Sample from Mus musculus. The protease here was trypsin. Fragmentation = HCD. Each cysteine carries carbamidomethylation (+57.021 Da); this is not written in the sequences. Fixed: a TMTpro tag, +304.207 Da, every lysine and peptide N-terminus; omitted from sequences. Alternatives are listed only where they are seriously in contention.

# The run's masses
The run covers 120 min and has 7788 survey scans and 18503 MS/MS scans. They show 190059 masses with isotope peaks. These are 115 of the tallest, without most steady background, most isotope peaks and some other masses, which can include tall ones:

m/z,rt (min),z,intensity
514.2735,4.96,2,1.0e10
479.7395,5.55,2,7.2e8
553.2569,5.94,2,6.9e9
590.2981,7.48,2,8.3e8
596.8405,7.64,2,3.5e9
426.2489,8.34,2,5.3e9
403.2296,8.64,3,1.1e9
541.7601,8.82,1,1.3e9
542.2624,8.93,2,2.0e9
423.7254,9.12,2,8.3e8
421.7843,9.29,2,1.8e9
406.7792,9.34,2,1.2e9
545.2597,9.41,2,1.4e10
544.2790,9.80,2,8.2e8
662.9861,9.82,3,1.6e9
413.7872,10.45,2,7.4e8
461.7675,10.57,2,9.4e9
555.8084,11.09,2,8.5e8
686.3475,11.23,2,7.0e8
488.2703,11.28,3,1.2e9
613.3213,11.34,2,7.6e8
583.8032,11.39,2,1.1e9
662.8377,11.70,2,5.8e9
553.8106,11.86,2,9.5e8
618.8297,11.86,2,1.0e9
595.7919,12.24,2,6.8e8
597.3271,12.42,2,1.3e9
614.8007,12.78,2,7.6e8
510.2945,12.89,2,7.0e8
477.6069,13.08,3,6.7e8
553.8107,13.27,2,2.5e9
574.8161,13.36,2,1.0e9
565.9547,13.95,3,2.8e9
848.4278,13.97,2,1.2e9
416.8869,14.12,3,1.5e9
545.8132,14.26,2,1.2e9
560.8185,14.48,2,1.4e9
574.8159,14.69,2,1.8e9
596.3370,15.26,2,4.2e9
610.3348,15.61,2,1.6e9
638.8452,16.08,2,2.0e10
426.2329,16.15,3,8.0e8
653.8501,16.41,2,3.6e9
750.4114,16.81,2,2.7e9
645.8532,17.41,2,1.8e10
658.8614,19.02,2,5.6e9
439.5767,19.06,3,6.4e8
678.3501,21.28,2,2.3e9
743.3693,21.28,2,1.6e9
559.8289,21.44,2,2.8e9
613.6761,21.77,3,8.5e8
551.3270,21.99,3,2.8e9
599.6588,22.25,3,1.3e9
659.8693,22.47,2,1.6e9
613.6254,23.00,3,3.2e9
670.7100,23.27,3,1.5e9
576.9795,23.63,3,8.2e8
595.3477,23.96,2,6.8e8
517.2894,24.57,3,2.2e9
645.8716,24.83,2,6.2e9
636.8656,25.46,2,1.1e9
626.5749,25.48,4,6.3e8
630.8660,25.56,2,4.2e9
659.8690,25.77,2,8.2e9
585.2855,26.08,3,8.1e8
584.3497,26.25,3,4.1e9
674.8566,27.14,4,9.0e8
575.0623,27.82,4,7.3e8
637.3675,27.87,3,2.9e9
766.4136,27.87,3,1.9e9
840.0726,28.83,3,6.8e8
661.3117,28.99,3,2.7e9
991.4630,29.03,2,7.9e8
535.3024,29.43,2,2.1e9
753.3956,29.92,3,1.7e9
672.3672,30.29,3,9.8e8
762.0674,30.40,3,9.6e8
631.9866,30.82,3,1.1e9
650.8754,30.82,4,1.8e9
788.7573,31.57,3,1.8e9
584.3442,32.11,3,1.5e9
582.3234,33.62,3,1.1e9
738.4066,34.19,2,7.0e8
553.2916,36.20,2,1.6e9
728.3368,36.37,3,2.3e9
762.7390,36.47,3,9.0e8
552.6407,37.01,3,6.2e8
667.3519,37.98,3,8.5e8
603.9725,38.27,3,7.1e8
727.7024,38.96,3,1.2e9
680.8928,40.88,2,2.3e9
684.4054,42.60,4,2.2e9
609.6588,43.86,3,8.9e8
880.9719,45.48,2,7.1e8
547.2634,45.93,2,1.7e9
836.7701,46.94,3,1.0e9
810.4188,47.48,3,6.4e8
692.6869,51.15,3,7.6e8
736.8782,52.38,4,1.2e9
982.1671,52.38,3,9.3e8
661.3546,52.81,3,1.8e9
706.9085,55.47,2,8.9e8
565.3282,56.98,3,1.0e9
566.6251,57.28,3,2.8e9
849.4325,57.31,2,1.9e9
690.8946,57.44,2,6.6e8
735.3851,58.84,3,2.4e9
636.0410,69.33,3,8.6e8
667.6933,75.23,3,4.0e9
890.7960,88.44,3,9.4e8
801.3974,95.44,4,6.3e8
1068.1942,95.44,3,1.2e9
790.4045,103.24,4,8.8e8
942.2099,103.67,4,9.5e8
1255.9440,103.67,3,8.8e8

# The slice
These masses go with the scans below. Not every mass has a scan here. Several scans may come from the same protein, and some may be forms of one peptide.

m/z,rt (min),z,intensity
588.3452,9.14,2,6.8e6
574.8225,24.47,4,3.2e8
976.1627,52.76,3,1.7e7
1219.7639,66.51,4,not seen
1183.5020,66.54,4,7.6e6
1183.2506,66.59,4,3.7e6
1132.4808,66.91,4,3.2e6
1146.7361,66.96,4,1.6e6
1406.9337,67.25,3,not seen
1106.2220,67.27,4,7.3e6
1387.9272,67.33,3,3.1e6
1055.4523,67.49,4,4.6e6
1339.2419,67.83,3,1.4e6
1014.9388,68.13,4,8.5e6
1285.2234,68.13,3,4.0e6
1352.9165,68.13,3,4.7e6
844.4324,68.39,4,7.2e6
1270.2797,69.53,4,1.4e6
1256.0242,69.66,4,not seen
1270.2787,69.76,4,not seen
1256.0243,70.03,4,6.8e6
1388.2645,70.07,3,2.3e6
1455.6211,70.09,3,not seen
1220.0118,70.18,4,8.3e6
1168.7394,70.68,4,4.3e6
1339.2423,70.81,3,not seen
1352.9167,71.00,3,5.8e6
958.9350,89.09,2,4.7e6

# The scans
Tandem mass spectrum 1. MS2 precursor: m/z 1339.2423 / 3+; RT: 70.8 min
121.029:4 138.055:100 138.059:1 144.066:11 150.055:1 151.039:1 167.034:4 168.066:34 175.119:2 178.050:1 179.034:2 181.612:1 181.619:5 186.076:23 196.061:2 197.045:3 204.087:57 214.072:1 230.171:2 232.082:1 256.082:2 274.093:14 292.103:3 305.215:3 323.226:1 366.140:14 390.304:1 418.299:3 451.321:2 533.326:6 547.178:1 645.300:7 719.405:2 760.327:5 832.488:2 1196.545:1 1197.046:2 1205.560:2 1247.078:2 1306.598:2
Putative peptide: unknown

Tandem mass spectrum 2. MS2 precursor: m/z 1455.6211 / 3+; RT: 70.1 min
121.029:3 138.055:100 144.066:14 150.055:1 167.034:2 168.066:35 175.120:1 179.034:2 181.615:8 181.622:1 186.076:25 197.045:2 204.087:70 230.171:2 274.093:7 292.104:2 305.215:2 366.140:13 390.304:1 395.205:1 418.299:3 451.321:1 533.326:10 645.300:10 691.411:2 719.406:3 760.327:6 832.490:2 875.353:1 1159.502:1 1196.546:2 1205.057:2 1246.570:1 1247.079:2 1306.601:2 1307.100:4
Putative peptide: LDWLGNCSGLNDDSYGYR with an N-glycan of about 1956 Da, composition not settled - good, 90%
Labelled peaks:
121.029 3 ?
138.055 100 ox HexNAc fragment
144.066 14 ox HexNAc fragment
150.055 1 ?
167.034 2 ?
168.066 35 ox HexNAc-2H2O
175.120 1 y1
179.034 2 ?
181.615 8 ?
181.622 1 ?
186.076 25 ox HexNAc-H2O
197.045 2 ?
204.087 70 ox HexNAc
230.171 2 ?
274.093 7 ?
292.104 2 ?
305.215 2 intact tag
366.140 13 ox HexHexNAc
390.304 1 a1
395.205 1 y3
418.299 3 b1
451.321 1 ?
533.326 10 b2
645.300 10 y5
691.411 2 a3
719.406 3 b3
760.327 6 y6
832.490 2 b4
875.353 1 y7
1159.502 1 y10
1196.546 2 ?
1205.057 2 Y0(2+)
1246.570 1 ?
1247.079 2 ?
1306.601 2 Y1(2+)
1307.100 4 Y1(2+) iso1

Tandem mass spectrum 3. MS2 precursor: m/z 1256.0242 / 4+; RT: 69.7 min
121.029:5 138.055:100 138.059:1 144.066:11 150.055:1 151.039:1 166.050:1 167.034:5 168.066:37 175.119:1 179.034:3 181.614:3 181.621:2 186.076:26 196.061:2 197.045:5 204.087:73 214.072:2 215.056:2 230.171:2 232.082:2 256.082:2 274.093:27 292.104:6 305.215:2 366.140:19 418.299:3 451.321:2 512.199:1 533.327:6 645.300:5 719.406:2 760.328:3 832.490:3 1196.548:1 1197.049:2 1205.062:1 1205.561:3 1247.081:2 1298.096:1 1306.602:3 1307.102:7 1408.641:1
Putative peptide: LDWLGNCSGLNDDSYGYR plus an N-glycan near 2612 Da; its composition is open - good, 90%
Labelled peaks:
121.029 5 ?
138.055 100 ox HexNAc fragment
138.059 1 ?
144.066 11 ox HexNAc fragment
150.055 1 ?
151.039 1 ?
166.050 1 ?
167.034 5 ?
168.066 37 ox HexNAc-2H2O
175.119 1 y1
179.034 3 ?
181.614 3 ?
181.621 2 ?
186.076 26 ox HexNAc-H2O
196.061 2 ?
197.045 5 ?
204.087 73 ox HexNAc
214.072 2 ?
215.056 2 ?
230.171 2 ?
232.082 2 ?
256.082 2 ?
274.093 27 ox NeuAc-H2O
292.104 6 ox NeuAc
305.215 2 intact tag
366.140 19 ox HexHexNAc
418.299 3 b1
451.321 2 ?
512.199 1 ox HexHexNAcFuc
533.327 6 b2
645.300 5 y5
719.406 2 b3
760.328 3 y6
832.490 3 b4
1196.548 1 ?
1197.049 2 ?
1205.062 1 Y0(2+)
1205.561 3 Y0(2+) iso1
1247.081 2 ?
1298.096 1 ?
1306.602 3 Y1(2+)
1307.102 7 Y1(2+) iso1
1408.641 1 ?

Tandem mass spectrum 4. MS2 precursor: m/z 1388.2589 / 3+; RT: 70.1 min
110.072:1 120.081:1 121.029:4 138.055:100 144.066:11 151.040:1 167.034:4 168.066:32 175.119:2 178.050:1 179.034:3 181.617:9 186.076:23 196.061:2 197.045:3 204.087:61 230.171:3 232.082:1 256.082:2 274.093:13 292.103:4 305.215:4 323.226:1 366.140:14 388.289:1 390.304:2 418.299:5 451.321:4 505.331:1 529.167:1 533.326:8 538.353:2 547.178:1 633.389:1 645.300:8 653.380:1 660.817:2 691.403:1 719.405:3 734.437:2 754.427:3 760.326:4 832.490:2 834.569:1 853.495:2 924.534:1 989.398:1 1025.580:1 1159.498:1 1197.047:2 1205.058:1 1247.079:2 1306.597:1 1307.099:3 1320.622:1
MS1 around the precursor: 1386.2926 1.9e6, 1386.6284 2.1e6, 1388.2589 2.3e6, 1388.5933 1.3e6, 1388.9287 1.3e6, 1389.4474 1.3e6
Putative peptide: LDWLGN[+1751.6242]CSGLNDDSYGYR via the M+2 peak - good, 90%
Labelled peaks:
110.072 1 ?
120.081 1 ?
121.029 4 ?
138.055 100 ox HexNAc fragment
144.066 11 ox HexNAc fragment
151.040 1 ?
167.034 4 ?
168.066 32 ox HexNAc-2H2O
175.119 2 y1
178.050 1 ?
179.034 3 ?
181.617 9 ?
186.076 23 ox HexNAc-H2O
196.061 2 ?
197.045 3 ?
204.087 61 ox HexNAc
230.171 3 ?
232.082 1 ?
256.082 2 ?
274.093 13 ox NeuAc-H2O
292.103 4 ox NeuAc
305.215 4 intact tag
323.226 1 ?
366.140 14 ox HexHexNAc
388.289 1 ?
390.304 2 a1
418.299 5 b1
451.321 4 ?
505.331 1 a2
529.167 1 ?
533.326 8 b2
538.353 2 ?
547.178 1 ?
633.389 1 ?
645.300 8 y5
653.380 1 ?
660.817 2 ?
691.403 1 ?
719.405 3 b3
734.437 2 ?
754.427 3 ?
760.326 4 y6
832.490 2 b4
834.569 1 ?
853.495 2 ?
924.534 1 ?
989.398 1 y8
1025.580 1 ?
1159.498 1 y10
1197.047 2 ?
1205.058 1 Y0(2+)
1247.079 2 ?
1306.597 1 Y1(2+)
1307.099 3 Y1(2+) iso1
1320.622 1 ?

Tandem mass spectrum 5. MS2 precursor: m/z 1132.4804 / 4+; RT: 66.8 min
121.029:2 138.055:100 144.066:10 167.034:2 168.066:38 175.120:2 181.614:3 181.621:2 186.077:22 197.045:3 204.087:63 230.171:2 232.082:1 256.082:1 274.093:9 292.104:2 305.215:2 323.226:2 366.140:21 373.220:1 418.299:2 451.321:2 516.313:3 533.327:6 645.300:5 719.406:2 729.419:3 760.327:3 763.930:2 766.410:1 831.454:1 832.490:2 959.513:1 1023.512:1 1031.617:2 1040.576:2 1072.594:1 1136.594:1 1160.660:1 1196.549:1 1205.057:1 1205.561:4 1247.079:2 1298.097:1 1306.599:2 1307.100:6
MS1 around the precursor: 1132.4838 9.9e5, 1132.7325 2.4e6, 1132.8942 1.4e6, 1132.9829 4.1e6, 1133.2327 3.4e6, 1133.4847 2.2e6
Putative peptide: LDWLGN[+2116.7564]CSGLNDDSYGYR via the M+1 peak - good, 90%
Labelled peaks:
121.029 2 ?
138.055 100 ox HexNAc fragment
144.066 10 ox HexNAc fragment
167.034 2 ?
168.066 38 ox HexNAc-2H2O
175.120 2 y1
181.614 3 ?
181.621 2 ?
186.077 22 ox HexNAc-H2O
197.045 3 ?
204.087 63 ox HexNAc
230.171 2 ?
232.082 1 ?
256.082 1 ?
274.093 9 ox NeuAc-H2O
292.104 2 ox NeuAc
305.215 2 intact tag
323.226 2 ?
366.140 21 ox HexHexNAc
373.220 1 ?
418.299 2 b1
451.321 2 ?
516.313 3 ?
533.327 6 b2
645.300 5 y5
719.406 2 b3
729.419 3 ?
760.327 3 y6
763.930 2 ?
766.410 1 ?
831.454 1 ?
832.490 2 b4
959.513 1 ?
1023.512 1 ?
1031.617 2 ?
1040.576 2 ?
1072.594 1 ?
1136.594 1 ?
1160.660 1 ?
1196.549 1 ?
1205.057 1 Y0(2+)
1205.561 4 Y0(2+) iso1
1247.079 2 ?
1298.097 1 ?
1306.599 2 Y1(2+)
1307.100 6 Y1(2+) iso1

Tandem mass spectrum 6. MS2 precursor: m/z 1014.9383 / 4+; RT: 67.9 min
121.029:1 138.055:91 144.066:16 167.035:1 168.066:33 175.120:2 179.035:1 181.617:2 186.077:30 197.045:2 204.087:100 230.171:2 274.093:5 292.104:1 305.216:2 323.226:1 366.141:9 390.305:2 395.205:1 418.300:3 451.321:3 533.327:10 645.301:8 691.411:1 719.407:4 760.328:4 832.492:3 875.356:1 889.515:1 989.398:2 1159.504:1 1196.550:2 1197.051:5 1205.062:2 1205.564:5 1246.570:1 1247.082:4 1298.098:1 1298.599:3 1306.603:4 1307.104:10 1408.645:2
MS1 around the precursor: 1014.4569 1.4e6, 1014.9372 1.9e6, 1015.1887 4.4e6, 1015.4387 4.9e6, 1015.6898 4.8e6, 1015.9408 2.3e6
Putative peptide: LDWLGNCSGLNDDSYGYR, glycosylated (about 1648 Da of glycan, composition uncertain) - good, 90%
Labelled peaks:
121.029 1 ?
138.055 91 ox HexNAc fragment
144.066 16 ox HexNAc fragment
167.035 1 ?
168.066 33 ox HexNAc-2H2O
175.120 2 y1
179.035 1 ?
181.617 2 ?
186.077 30 ox HexNAc-H2O
197.045 2 ?
204.087 100 ox HexNAc
230.171 2 ?
274.093 5 ?
292.104 1 ?
305.216 2 intact tag
323.226 1 ?
366.141 9 ox HexHexNAc
390.305 2 a1
395.205 1 y3
418.300 3 b1
451.321 3 ?
533.327 10 b2
645.301 8 y5
691.411 1 a3
719.407 4 b3
760.328 4 y6
832.492 3 b4
875.356 1 y7
889.515 1 b5
989.398 2 y8
1159.504 1 y10
1196.550 2 ?
1197.051 5 ?
1205.062 2 Y0(2+)
1205.564 5 Y0(2+) iso1
1246.570 1 ?
1247.082 4 ?
1298.098 1 ?
1298.599 3 ?
1306.603 4 Y1(2+)
1307.104 10 Y1(2+) iso1
1408.645 2 ?

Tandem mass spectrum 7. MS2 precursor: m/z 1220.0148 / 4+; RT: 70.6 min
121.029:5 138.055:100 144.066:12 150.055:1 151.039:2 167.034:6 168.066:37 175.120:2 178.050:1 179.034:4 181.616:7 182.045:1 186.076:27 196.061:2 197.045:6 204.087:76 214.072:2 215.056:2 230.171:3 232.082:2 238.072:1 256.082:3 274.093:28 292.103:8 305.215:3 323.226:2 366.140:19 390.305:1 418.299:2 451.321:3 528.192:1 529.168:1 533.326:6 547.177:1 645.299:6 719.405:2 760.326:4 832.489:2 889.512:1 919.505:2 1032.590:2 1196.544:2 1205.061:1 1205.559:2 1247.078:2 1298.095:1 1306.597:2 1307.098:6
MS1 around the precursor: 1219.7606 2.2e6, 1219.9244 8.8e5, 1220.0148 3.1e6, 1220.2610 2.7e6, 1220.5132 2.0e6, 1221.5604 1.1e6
Putative peptide: LDWLGNCSGLNDDSYGYR carrying about 2467 Da of N-glycan of unsettled composition, taking the precursor as the M+1 isotope peak - good, 90%
Labelled peaks:
121.029 5 ?
138.055 100 ox HexNAc fragment
144.066 12 ox HexNAc fragment
150.055 1 ?
151.039 2 ?
167.034 6 ?
168.066 37 ox HexNAc-2H2O
175.120 2 y1
178.050 1 ?
179.034 4 ?
181.616 7 ?
182.045 1 ?
186.076 27 ox HexNAc-H2O
196.061 2 ?
197.045 6 ?
204.087 76 ox HexNAc
214.072 2 ?
215.056 2 ?
230.171 3 ?
232.082 2 ?
238.072 1 ?
256.082 3 ?
274.093 28 ?
292.103 8 ?
305.215 3 intact tag
323.226 2 ?
366.140 19 ox HexHexNAc
390.305 1 a1
418.299 2 b1
451.321 3 ?
528.192 1 ox Hex2HexNAc
529.168 1 ?
533.326 6 b2
547.177 1 ?
645.299 6 y5
719.405 2 b3
760.326 4 y6
832.489 2 b4
889.512 1 b5
919.505 2 ?
1032.590 2 ?
1196.544 2 ?
1205.061 1 Y0(2+)
1205.559 2 Y0(2+) iso1
1247.078 2 ?
1298.095 1 ?
1306.597 2 Y1(2+)
1307.098 6 Y1(2+) iso1

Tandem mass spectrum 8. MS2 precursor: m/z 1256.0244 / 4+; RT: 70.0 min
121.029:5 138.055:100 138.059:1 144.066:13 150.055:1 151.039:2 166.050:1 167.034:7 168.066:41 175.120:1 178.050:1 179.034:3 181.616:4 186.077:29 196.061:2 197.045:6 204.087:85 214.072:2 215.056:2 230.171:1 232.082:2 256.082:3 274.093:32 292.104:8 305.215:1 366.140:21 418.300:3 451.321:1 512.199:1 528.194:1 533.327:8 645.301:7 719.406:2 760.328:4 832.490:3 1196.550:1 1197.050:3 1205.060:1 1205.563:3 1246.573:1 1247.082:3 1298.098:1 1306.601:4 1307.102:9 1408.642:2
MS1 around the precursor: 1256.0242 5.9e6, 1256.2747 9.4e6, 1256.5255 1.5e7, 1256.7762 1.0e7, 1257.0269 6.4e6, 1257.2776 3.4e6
Putative peptide: LDWLGNCSGLNDDSYGYR, glycosylated (about 2612 Da of glycan, composition uncertain) - good, 90%
Labelled peaks:
121.029 5 ?
138.055 100 ox HexNAc fragment
138.059 1 ?
144.066 13 ox HexNAc fragment
150.055 1 ?
151.039 2 ?
166.050 1 ?
167.034 7 ?
168.066 41 ox HexNAc-2H2O
175.120 1 y1
178.050 1 ?
179.034 3 ?
181.616 4 ?
186.077 29 ox HexNAc-H2O
196.061 2 ?
197.045 6 ?
204.087 85 ox HexNAc
214.072 2 ?
215.056 2 ?
230.171 1 ?
232.082 2 ?
256.082 3 ?
274.093 32 ox NeuAc-H2O
292.104 8 ox NeuAc
305.215 1 intact tag
366.140 21 ox HexHexNAc
418.300 3 b1
451.321 1 ?
512.199 1 ox HexHexNAcFuc
528.194 1 ox Hex2HexNAc
533.327 8 b2
645.301 7 y5
719.406 2 b3
760.328 4 y6
832.490 3 b4
1196.550 1 ?
1197.050 3 ?
1205.060 1 Y0(2+)
1205.563 3 Y0(2+) iso1
1246.573 1 ?
1247.082 3 ?
1298.098 1 ?
1306.601 4 Y1(2+)
1307.102 9 Y1(2+) iso1
1408.642 2 ?

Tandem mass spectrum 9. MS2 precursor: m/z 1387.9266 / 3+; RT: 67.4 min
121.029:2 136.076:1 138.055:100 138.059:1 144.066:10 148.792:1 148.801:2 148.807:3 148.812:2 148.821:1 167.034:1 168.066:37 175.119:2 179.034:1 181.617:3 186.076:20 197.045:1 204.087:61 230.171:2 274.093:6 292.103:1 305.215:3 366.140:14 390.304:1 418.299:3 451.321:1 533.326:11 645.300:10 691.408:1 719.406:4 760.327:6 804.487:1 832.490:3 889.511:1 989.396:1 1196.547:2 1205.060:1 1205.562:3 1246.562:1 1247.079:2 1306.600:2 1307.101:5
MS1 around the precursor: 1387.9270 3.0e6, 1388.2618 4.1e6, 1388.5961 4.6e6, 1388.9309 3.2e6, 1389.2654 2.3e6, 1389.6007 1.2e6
Putative peptide: LDWLGN[+1751.6242]CSGLNDDSYGYR via the M+1 peak - good, 90%
Labelled peaks:
121.029 2 ?
136.076 1 imm Y
138.055 100 ox HexNAc fragment
138.059 1 ?
144.066 10 ox HexNAc fragment
148.792 1 ?
148.801 2 ?
148.807 3 ?
148.812 2 ?
148.821 1 ?
167.034 1 ?
168.066 37 ox HexNAc-2H2O
175.119 2 y1
179.034 1 ?
181.617 3 ?
186.076 20 ox HexNAc-H2O
197.045 1 ?
204.087 61 ox HexNAc
230.171 2 ?
274.093 6 ox NeuAc-H2O
292.103 1 ox NeuAc
305.215 3 intact tag
366.140 14 ox HexHexNAc
390.304 1 a1
418.299 3 b1
451.321 1 ?
533.326 11 b2
645.300 10 y5
691.408 1 a3
719.406 4 b3
760.327 6 y6
804.487 1 ?
832.490 3 b4
889.511 1 b5
989.396 1 y8
1196.547 2 ?
1205.060 1 Y0(2+)
1205.562 3 Y0(2+) iso1
1246.562 1 ?
1247.079 2 ?
1306.600 2 Y1(2+)
1307.101 5 Y1(2+) iso1

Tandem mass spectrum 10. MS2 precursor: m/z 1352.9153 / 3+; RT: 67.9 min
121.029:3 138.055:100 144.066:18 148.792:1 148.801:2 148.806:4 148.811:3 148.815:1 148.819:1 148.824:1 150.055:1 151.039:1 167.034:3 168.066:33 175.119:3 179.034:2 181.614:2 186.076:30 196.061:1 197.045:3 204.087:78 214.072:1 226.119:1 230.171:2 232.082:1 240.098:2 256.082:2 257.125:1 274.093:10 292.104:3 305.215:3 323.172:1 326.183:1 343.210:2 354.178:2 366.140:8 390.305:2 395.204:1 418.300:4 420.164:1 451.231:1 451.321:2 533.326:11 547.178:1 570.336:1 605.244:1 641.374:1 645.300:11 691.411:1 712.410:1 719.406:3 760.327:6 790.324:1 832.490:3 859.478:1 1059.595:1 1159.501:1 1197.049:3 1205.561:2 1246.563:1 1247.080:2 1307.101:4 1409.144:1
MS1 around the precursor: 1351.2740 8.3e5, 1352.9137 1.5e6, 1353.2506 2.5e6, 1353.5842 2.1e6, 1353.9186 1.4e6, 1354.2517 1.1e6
Putative peptide: no reliable match

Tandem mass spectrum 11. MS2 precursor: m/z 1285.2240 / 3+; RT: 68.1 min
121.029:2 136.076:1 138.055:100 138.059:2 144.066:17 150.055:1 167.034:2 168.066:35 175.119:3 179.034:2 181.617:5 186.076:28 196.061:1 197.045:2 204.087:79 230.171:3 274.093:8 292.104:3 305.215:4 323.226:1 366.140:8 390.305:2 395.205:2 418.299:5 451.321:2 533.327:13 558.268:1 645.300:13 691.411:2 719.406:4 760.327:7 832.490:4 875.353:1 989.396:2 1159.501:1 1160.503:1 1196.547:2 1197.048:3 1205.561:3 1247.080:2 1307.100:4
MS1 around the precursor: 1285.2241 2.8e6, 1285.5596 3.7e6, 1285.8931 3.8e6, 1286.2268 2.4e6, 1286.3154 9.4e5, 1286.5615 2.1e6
Putative peptide: no peptide assigned

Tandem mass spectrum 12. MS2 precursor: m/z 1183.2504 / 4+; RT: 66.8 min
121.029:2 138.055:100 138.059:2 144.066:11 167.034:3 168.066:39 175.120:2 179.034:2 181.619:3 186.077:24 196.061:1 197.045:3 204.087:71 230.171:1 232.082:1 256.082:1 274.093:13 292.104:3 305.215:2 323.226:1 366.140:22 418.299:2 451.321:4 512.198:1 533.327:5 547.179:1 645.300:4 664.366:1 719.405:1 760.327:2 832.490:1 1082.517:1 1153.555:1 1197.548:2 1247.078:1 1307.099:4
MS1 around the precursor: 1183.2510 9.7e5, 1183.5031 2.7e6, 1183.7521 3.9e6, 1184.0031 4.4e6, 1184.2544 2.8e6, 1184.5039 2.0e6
Putative peptide: unknown

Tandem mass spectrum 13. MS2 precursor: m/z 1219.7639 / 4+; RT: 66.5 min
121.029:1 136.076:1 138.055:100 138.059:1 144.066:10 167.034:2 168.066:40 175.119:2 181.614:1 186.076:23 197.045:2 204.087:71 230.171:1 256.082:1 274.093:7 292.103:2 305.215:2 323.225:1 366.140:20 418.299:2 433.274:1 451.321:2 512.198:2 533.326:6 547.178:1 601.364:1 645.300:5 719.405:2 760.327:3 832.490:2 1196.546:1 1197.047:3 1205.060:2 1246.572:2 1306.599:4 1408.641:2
Putative peptide: LDWLGN[+2465.8937]CSGLNDDSYGYR via the M+1 peak - good, 90%
Labelled peaks:
121.029 1 ?
136.076 1 imm Y
138.055 100 ox HexNAc fragment
138.059 1 ?
144.066 10 ox HexNAc fragment
167.034 2 ?
168.066 40 ox HexNAc-2H2O
175.119 2 y1
181.614 1 ?
186.076 23 ox HexNAc-H2O
197.045 2 ?
204.087 71 ox HexNAc
230.171 1 ?
256.082 1 ?
274.093 7 ox NeuAc-H2O
292.103 2 ox NeuAc
305.215 2 intact tag
323.225 1 ?
366.140 20 ox HexHexNAc
418.299 2 b1
433.274 1 ?
451.321 2 ?
512.198 2 ox HexHexNAcFuc
533.326 6 b2
547.178 1 ?
601.364 1 ?
645.300 5 y5
719.405 2 b3
760.327 3 y6
832.490 2 b4
1196.546 1 ?
1197.047 3 ?
1205.060 2 Y0(2+)
1246.572 2 ?
1306.599 4 Y1(2+)
1408.641 2 ?

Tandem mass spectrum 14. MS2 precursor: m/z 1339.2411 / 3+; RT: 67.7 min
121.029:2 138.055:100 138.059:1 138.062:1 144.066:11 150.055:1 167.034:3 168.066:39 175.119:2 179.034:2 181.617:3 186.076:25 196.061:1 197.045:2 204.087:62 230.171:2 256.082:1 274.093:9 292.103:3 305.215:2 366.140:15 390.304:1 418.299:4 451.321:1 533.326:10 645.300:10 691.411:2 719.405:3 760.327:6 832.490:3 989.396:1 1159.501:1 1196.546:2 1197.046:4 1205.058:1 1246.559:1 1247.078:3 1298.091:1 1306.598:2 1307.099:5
Putative peptide: LDWLGNCSGLNDDSYGYR with an N-glycan of about 1607 Da, composition not settled - good, 90%
Labelled peaks:
121.029 2 ?
138.055 100 ox HexNAc fragment
138.059 1 ?
138.062 1 ?
144.066 11 ox HexNAc fragment
150.055 1 ?
167.034 3 ?
168.066 39 ox HexNAc-2H2O
175.119 2 y1
179.034 2 ?
181.617 3 ?
186.076 25 ox HexNAc-H2O
196.061 1 ?
197.045 2 ?
204.087 62 ox HexNAc
230.171 2 ?
256.082 1 ?
274.093 9 ?
292.103 3 ?
305.215 2 intact tag
366.140 15 ox HexHexNAc
390.304 1 a1
418.299 4 b1
451.321 1 ?
533.326 10 b2
645.300 10 y5
691.411 2 a3
719.405 3 b3
760.327 6 y6
832.490 3 b4
989.396 1 y8
1159.501 1 y10
1196.546 2 ?
1197.046 4 ?
1205.058 1 Y0(2+)
1246.559 1 ?
1247.078 3 ?
1298.091 1 ?
1306.598 2 Y1(2+)
1307.099 5 Y1(2+) iso1

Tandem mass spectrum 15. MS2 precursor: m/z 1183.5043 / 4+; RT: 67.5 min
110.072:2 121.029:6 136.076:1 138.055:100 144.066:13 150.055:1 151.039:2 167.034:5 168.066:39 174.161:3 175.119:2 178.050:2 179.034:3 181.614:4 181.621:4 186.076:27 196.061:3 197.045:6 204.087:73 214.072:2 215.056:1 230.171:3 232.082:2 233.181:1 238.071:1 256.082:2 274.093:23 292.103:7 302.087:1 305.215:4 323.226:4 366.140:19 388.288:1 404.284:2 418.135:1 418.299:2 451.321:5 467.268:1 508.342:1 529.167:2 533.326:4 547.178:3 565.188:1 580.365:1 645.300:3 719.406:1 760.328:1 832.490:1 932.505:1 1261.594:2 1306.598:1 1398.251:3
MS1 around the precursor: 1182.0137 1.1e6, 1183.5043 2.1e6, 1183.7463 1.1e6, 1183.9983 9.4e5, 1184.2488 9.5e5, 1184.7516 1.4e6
Putative peptide: unknown

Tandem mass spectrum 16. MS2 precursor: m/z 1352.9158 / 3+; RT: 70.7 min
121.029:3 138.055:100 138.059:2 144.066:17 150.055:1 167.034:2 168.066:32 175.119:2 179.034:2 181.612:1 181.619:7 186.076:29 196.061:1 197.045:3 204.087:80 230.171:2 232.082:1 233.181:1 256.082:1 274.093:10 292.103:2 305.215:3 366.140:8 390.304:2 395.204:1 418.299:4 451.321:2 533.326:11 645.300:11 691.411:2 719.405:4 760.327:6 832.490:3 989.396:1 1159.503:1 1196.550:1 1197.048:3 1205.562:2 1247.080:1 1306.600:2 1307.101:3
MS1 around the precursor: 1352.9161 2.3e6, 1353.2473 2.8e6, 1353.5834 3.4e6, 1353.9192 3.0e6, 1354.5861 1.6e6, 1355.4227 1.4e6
Putative peptide: no confident match

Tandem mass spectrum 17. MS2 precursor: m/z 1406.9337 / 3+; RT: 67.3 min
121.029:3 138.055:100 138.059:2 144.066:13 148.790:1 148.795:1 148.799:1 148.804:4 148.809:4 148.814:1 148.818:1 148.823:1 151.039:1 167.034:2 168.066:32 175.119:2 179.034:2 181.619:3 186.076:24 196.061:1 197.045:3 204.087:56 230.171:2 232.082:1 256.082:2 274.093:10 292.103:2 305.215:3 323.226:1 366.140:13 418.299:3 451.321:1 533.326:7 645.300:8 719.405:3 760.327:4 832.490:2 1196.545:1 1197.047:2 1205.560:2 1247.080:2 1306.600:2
Putative peptide: none found

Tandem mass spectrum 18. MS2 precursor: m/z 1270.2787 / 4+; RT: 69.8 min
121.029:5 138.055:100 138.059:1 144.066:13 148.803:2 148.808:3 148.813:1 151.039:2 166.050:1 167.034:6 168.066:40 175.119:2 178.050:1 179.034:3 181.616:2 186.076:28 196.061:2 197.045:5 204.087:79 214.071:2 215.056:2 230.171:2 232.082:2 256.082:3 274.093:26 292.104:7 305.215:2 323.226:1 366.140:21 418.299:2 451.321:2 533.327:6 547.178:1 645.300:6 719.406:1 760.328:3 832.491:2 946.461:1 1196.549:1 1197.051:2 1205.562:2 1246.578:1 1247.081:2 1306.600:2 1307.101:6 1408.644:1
Putative peptide: none found

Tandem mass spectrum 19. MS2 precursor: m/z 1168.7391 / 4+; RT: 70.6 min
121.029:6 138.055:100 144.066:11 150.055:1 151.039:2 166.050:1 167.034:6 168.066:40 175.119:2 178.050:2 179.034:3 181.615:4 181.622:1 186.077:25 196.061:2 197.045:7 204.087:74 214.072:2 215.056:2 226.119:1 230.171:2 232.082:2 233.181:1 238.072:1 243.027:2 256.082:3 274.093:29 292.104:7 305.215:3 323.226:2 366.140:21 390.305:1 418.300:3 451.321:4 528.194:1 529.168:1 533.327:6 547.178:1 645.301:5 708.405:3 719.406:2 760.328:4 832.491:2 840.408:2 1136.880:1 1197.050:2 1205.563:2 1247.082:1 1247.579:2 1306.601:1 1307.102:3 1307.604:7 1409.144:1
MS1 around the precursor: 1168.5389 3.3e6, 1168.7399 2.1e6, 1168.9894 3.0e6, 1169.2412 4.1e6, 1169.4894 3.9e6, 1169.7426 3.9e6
Putative peptide: unidentified

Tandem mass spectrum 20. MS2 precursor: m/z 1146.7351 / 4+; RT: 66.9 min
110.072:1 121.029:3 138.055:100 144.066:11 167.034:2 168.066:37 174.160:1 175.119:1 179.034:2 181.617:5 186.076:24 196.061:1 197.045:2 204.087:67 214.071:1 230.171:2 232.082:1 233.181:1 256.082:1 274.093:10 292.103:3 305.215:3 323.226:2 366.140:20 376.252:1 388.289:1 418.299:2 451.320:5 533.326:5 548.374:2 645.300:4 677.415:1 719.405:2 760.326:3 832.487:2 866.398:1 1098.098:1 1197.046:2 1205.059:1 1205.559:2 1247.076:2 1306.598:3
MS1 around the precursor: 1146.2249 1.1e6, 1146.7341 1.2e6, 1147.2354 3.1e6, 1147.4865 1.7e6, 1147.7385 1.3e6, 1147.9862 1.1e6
Putative peptide: LDWLGNCSGLNDDSYGYR with an N-glycan of about 2175 Da, composition not settled - good, 90%
Labelled peaks:
110.072 1 ?
121.029 3 ?
138.055 100 ox HexNAc fragment
144.066 11 ox HexNAc fragment
167.034 2 ?
168.066 37 ox HexNAc-2H2O
174.160 1 ?
175.119 1 y1
179.034 2 ?
181.617 5 ?
186.076 24 ox HexNAc-H2O
196.061 1 ?
197.045 2 ?
204.087 67 ox HexNAc
214.071 1 ?
230.171 2 ?
232.082 1 ?
233.181 1 ?
256.082 1 ?
274.093 10 ?
292.103 3 ?
305.215 3 intact tag
323.226 2 ?
366.140 20 ox HexHexNAc
376.252 1 ?
388.289 1 ?
418.299 2 b1
451.320 5 ?
533.326 5 b2
548.374 2 ?
645.300 4 y5
677.415 1 ?
719.405 2 b3
760.326 3 y6
832.487 2 b4
866.398 1 ?
1098.098 1 ?
1197.046 2 ?
1205.059 1 Y0(2+)
1205.559 2 Y0(2+) iso1
1247.076 2 ?
1306.598 3 Y1(2+)

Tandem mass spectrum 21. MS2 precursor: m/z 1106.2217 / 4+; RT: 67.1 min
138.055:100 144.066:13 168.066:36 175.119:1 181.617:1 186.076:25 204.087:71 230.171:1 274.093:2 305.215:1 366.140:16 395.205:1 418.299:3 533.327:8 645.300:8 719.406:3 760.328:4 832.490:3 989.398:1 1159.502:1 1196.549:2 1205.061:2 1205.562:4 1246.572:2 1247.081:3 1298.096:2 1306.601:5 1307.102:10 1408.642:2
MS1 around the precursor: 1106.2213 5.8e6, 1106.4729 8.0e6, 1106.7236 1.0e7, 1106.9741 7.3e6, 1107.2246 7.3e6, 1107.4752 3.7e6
Putative peptide: LDWLGNCSGLNDDSYGYR plus an N-glycan near 2013 Da; its composition is open - good, 90%
Labelled peaks:
138.055 100 ox HexNAc fragment
144.066 13 ox HexNAc fragment
168.066 36 ox HexNAc-2H2O
175.119 1 y1
181.617 1 ?
186.076 25 ox HexNAc-H2O
204.087 71 ox HexNAc
230.171 1 ?
274.093 2 ?
305.215 1 intact tag
366.140 16 ox HexHexNAc
395.205 1 y3
418.299 3 b1
533.327 8 b2
645.300 8 y5
719.406 3 b3
760.328 4 y6
832.490 3 b4
989.398 1 y8
1159.502 1 y10
1196.549 2 ?
1205.061 2 Y0(2+)
1205.562 4 Y0(2+) iso1
1246.572 2 ?
1247.081 3 ?
1298.096 2 ?
1306.601 5 Y1(2+)
1307.102 10 Y1(2+) iso1
1408.642 2 ?

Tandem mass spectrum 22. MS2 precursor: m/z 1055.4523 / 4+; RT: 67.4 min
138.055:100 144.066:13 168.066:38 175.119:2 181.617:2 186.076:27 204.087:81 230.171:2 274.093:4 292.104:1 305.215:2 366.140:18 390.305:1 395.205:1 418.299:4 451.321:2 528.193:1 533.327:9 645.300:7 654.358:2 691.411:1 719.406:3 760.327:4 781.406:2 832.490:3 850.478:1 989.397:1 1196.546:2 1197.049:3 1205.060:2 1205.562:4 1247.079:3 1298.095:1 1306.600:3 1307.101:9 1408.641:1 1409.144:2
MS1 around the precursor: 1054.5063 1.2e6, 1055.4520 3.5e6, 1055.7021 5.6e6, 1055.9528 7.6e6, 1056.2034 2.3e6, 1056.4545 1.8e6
Putative peptide: LDWLGNCSGLNDDSYGYR, glycosylated (about 1810 Da of glycan, composition uncertain) - good, 90%
Labelled peaks:
138.055 100 ox HexNAc fragment
144.066 13 ox HexNAc fragment
168.066 38 ox HexNAc-2H2O
175.119 2 y1
181.617 2 ?
186.076 27 ox HexNAc-H2O
204.087 81 ox HexNAc
230.171 2 ?
274.093 4 ?
292.104 1 ?
305.215 2 intact tag
366.140 18 ox HexHexNAc
390.305 1 a1
395.205 1 y3
418.299 4 b1
451.321 2 ?
528.193 1 ox Hex2HexNAc
533.327 9 b2
645.300 7 y5
654.358 2 ?
691.411 1 a3
719.406 3 b3
760.327 4 y6
781.406 2 ?
832.490 3 b4
850.478 1 ?
989.397 1 y8
1196.546 2 ?
1197.049 3 ?
1205.060 2 Y0(2+)
1205.562 4 Y0(2+) iso1
1247.079 3 ?
1298.095 1 ?
1306.600 3 Y1(2+)
1307.101 9 ?
1408.641 1 ?
1409.144 2 ?

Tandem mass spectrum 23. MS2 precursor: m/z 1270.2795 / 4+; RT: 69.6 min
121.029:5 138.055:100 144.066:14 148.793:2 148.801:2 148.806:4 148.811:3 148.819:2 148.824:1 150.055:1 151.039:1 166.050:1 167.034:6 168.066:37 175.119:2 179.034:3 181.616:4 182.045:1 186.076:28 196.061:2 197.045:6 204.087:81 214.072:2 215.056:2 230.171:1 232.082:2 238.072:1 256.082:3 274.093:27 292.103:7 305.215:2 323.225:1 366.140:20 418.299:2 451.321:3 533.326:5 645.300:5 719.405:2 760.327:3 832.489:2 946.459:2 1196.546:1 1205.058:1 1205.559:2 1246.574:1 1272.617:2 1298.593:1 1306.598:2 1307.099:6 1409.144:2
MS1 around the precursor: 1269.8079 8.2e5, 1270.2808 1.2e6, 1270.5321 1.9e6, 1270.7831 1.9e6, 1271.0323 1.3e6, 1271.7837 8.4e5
Putative peptide: LDWLGNCSGLNDDSYGYR, glycosylated (about 2669 Da of glycan, composition uncertain) - good, 90%
Labelled peaks:
121.029 5 ?
138.055 100 ox HexNAc fragment
144.066 14 ox HexNAc fragment
148.793 2 ?
148.801 2 ?
148.806 4 ?
148.811 3 ?
148.819 2 ?
148.824 1 ?
150.055 1 ?
151.039 1 ?
166.050 1 ?
167.034 6 ?
168.066 37 ox HexNAc-2H2O
175.119 2 y1
179.034 3 ?
181.616 4 ?
182.045 1 ?
186.076 28 ox HexNAc-H2O
196.061 2 ?
197.045 6 ?
204.087 81 ox HexNAc
214.072 2 ?
215.056 2 ?
230.171 1 ?
232.082 2 ?
238.072 1 ?
256.082 3 ?
274.093 27 ox NeuAc-H2O
292.103 7 ox NeuAc
305.215 2 intact tag
323.225 1 ?
366.140 20 ox HexHexNAc
418.299 2 b1
451.321 3 ?
533.326 5 b2
645.300 5 y5
719.405 2 b3
760.327 3 y6
832.489 2 b4
946.459 2 ?
1196.546 1 ?
1205.058 1 Y0(2+)
1205.559 2 Y0(2+) iso1
1246.574 1 ?
1272.617 2 ?
1298.593 1 ?
1306.598 2 Y1(2+)
1307.099 6 ?
1409.144 2 ?

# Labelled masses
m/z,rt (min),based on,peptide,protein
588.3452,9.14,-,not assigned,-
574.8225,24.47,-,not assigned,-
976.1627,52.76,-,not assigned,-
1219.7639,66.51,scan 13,LDWLGN[+2465.8937]CSGLNDDSYGYR via the M+1 peak,Atp1b1
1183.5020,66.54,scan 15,not assigned,-
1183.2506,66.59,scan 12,not assigned,-
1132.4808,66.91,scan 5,LDWLGN[+2116.7564]CSGLNDDSYGYR via the M+1 peak,Atp1b1
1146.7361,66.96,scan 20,"LDWLGNCSGLNDDSYGYR, glycosylated (about 2175 Da of glycan, composition uncertain)",Atp1b1
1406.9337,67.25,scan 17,not assigned,-
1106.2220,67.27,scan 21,LDWLGNCSGLNDDSYGYR plus an N-glycan near 2013 Da; its composition is open,Atp1b1
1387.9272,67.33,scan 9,LDWLGN[+1751.6242]CSGLNDDSYGYR via the M+1 peak,Atp1b1
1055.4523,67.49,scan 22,LDWLGNCSGLNDDSYGYR carrying about 1810 Da of N-glycan of unsettled composition,Atp1b1
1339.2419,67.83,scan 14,LDWLGNCSGLNDDSYGYR plus an N-glycan near 1607 Da; its composition is open,Atp1b1
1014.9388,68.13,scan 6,LDWLGNCSGLNDDSYGYR carrying about 1648 Da of N-glycan of unsettled composition,Atp1b1
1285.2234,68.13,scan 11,not assigned,-
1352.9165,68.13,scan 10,not assigned,-
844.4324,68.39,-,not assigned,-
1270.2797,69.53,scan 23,"LDWLGNCSGLNDDSYGYR with an N-glycan of about 2669 Da, composition not settled",Atp1b1
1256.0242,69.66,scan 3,LDWLGNCSGLNDDSYGYR plus an N-glycan near 2612 Da; its composition is open,Atp1b1
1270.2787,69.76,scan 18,not assigned,-
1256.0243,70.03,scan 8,"LDWLGNCSGLNDDSYGYR, glycosylated (about 2612 Da of glycan, composition uncertain)",Atp1b1
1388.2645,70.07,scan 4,LDWLGN[+1751.6242]CSGLNDDSYGYR via the M+2 peak,Atp1b1
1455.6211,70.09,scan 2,LDWLGNCSGLNDDSYGYR carrying about 1956 Da of N-glycan of unsettled composition,Atp1b1
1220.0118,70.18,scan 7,"LDWLGNCSGLNDDSYGYR with an N-glycan of about 2467 Da, composition not settled, taking the precursor as the M+1 isotope peak",Atp1b1
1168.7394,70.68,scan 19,not assigned,-
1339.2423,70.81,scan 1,not assigned,-
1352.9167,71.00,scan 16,not assigned,-
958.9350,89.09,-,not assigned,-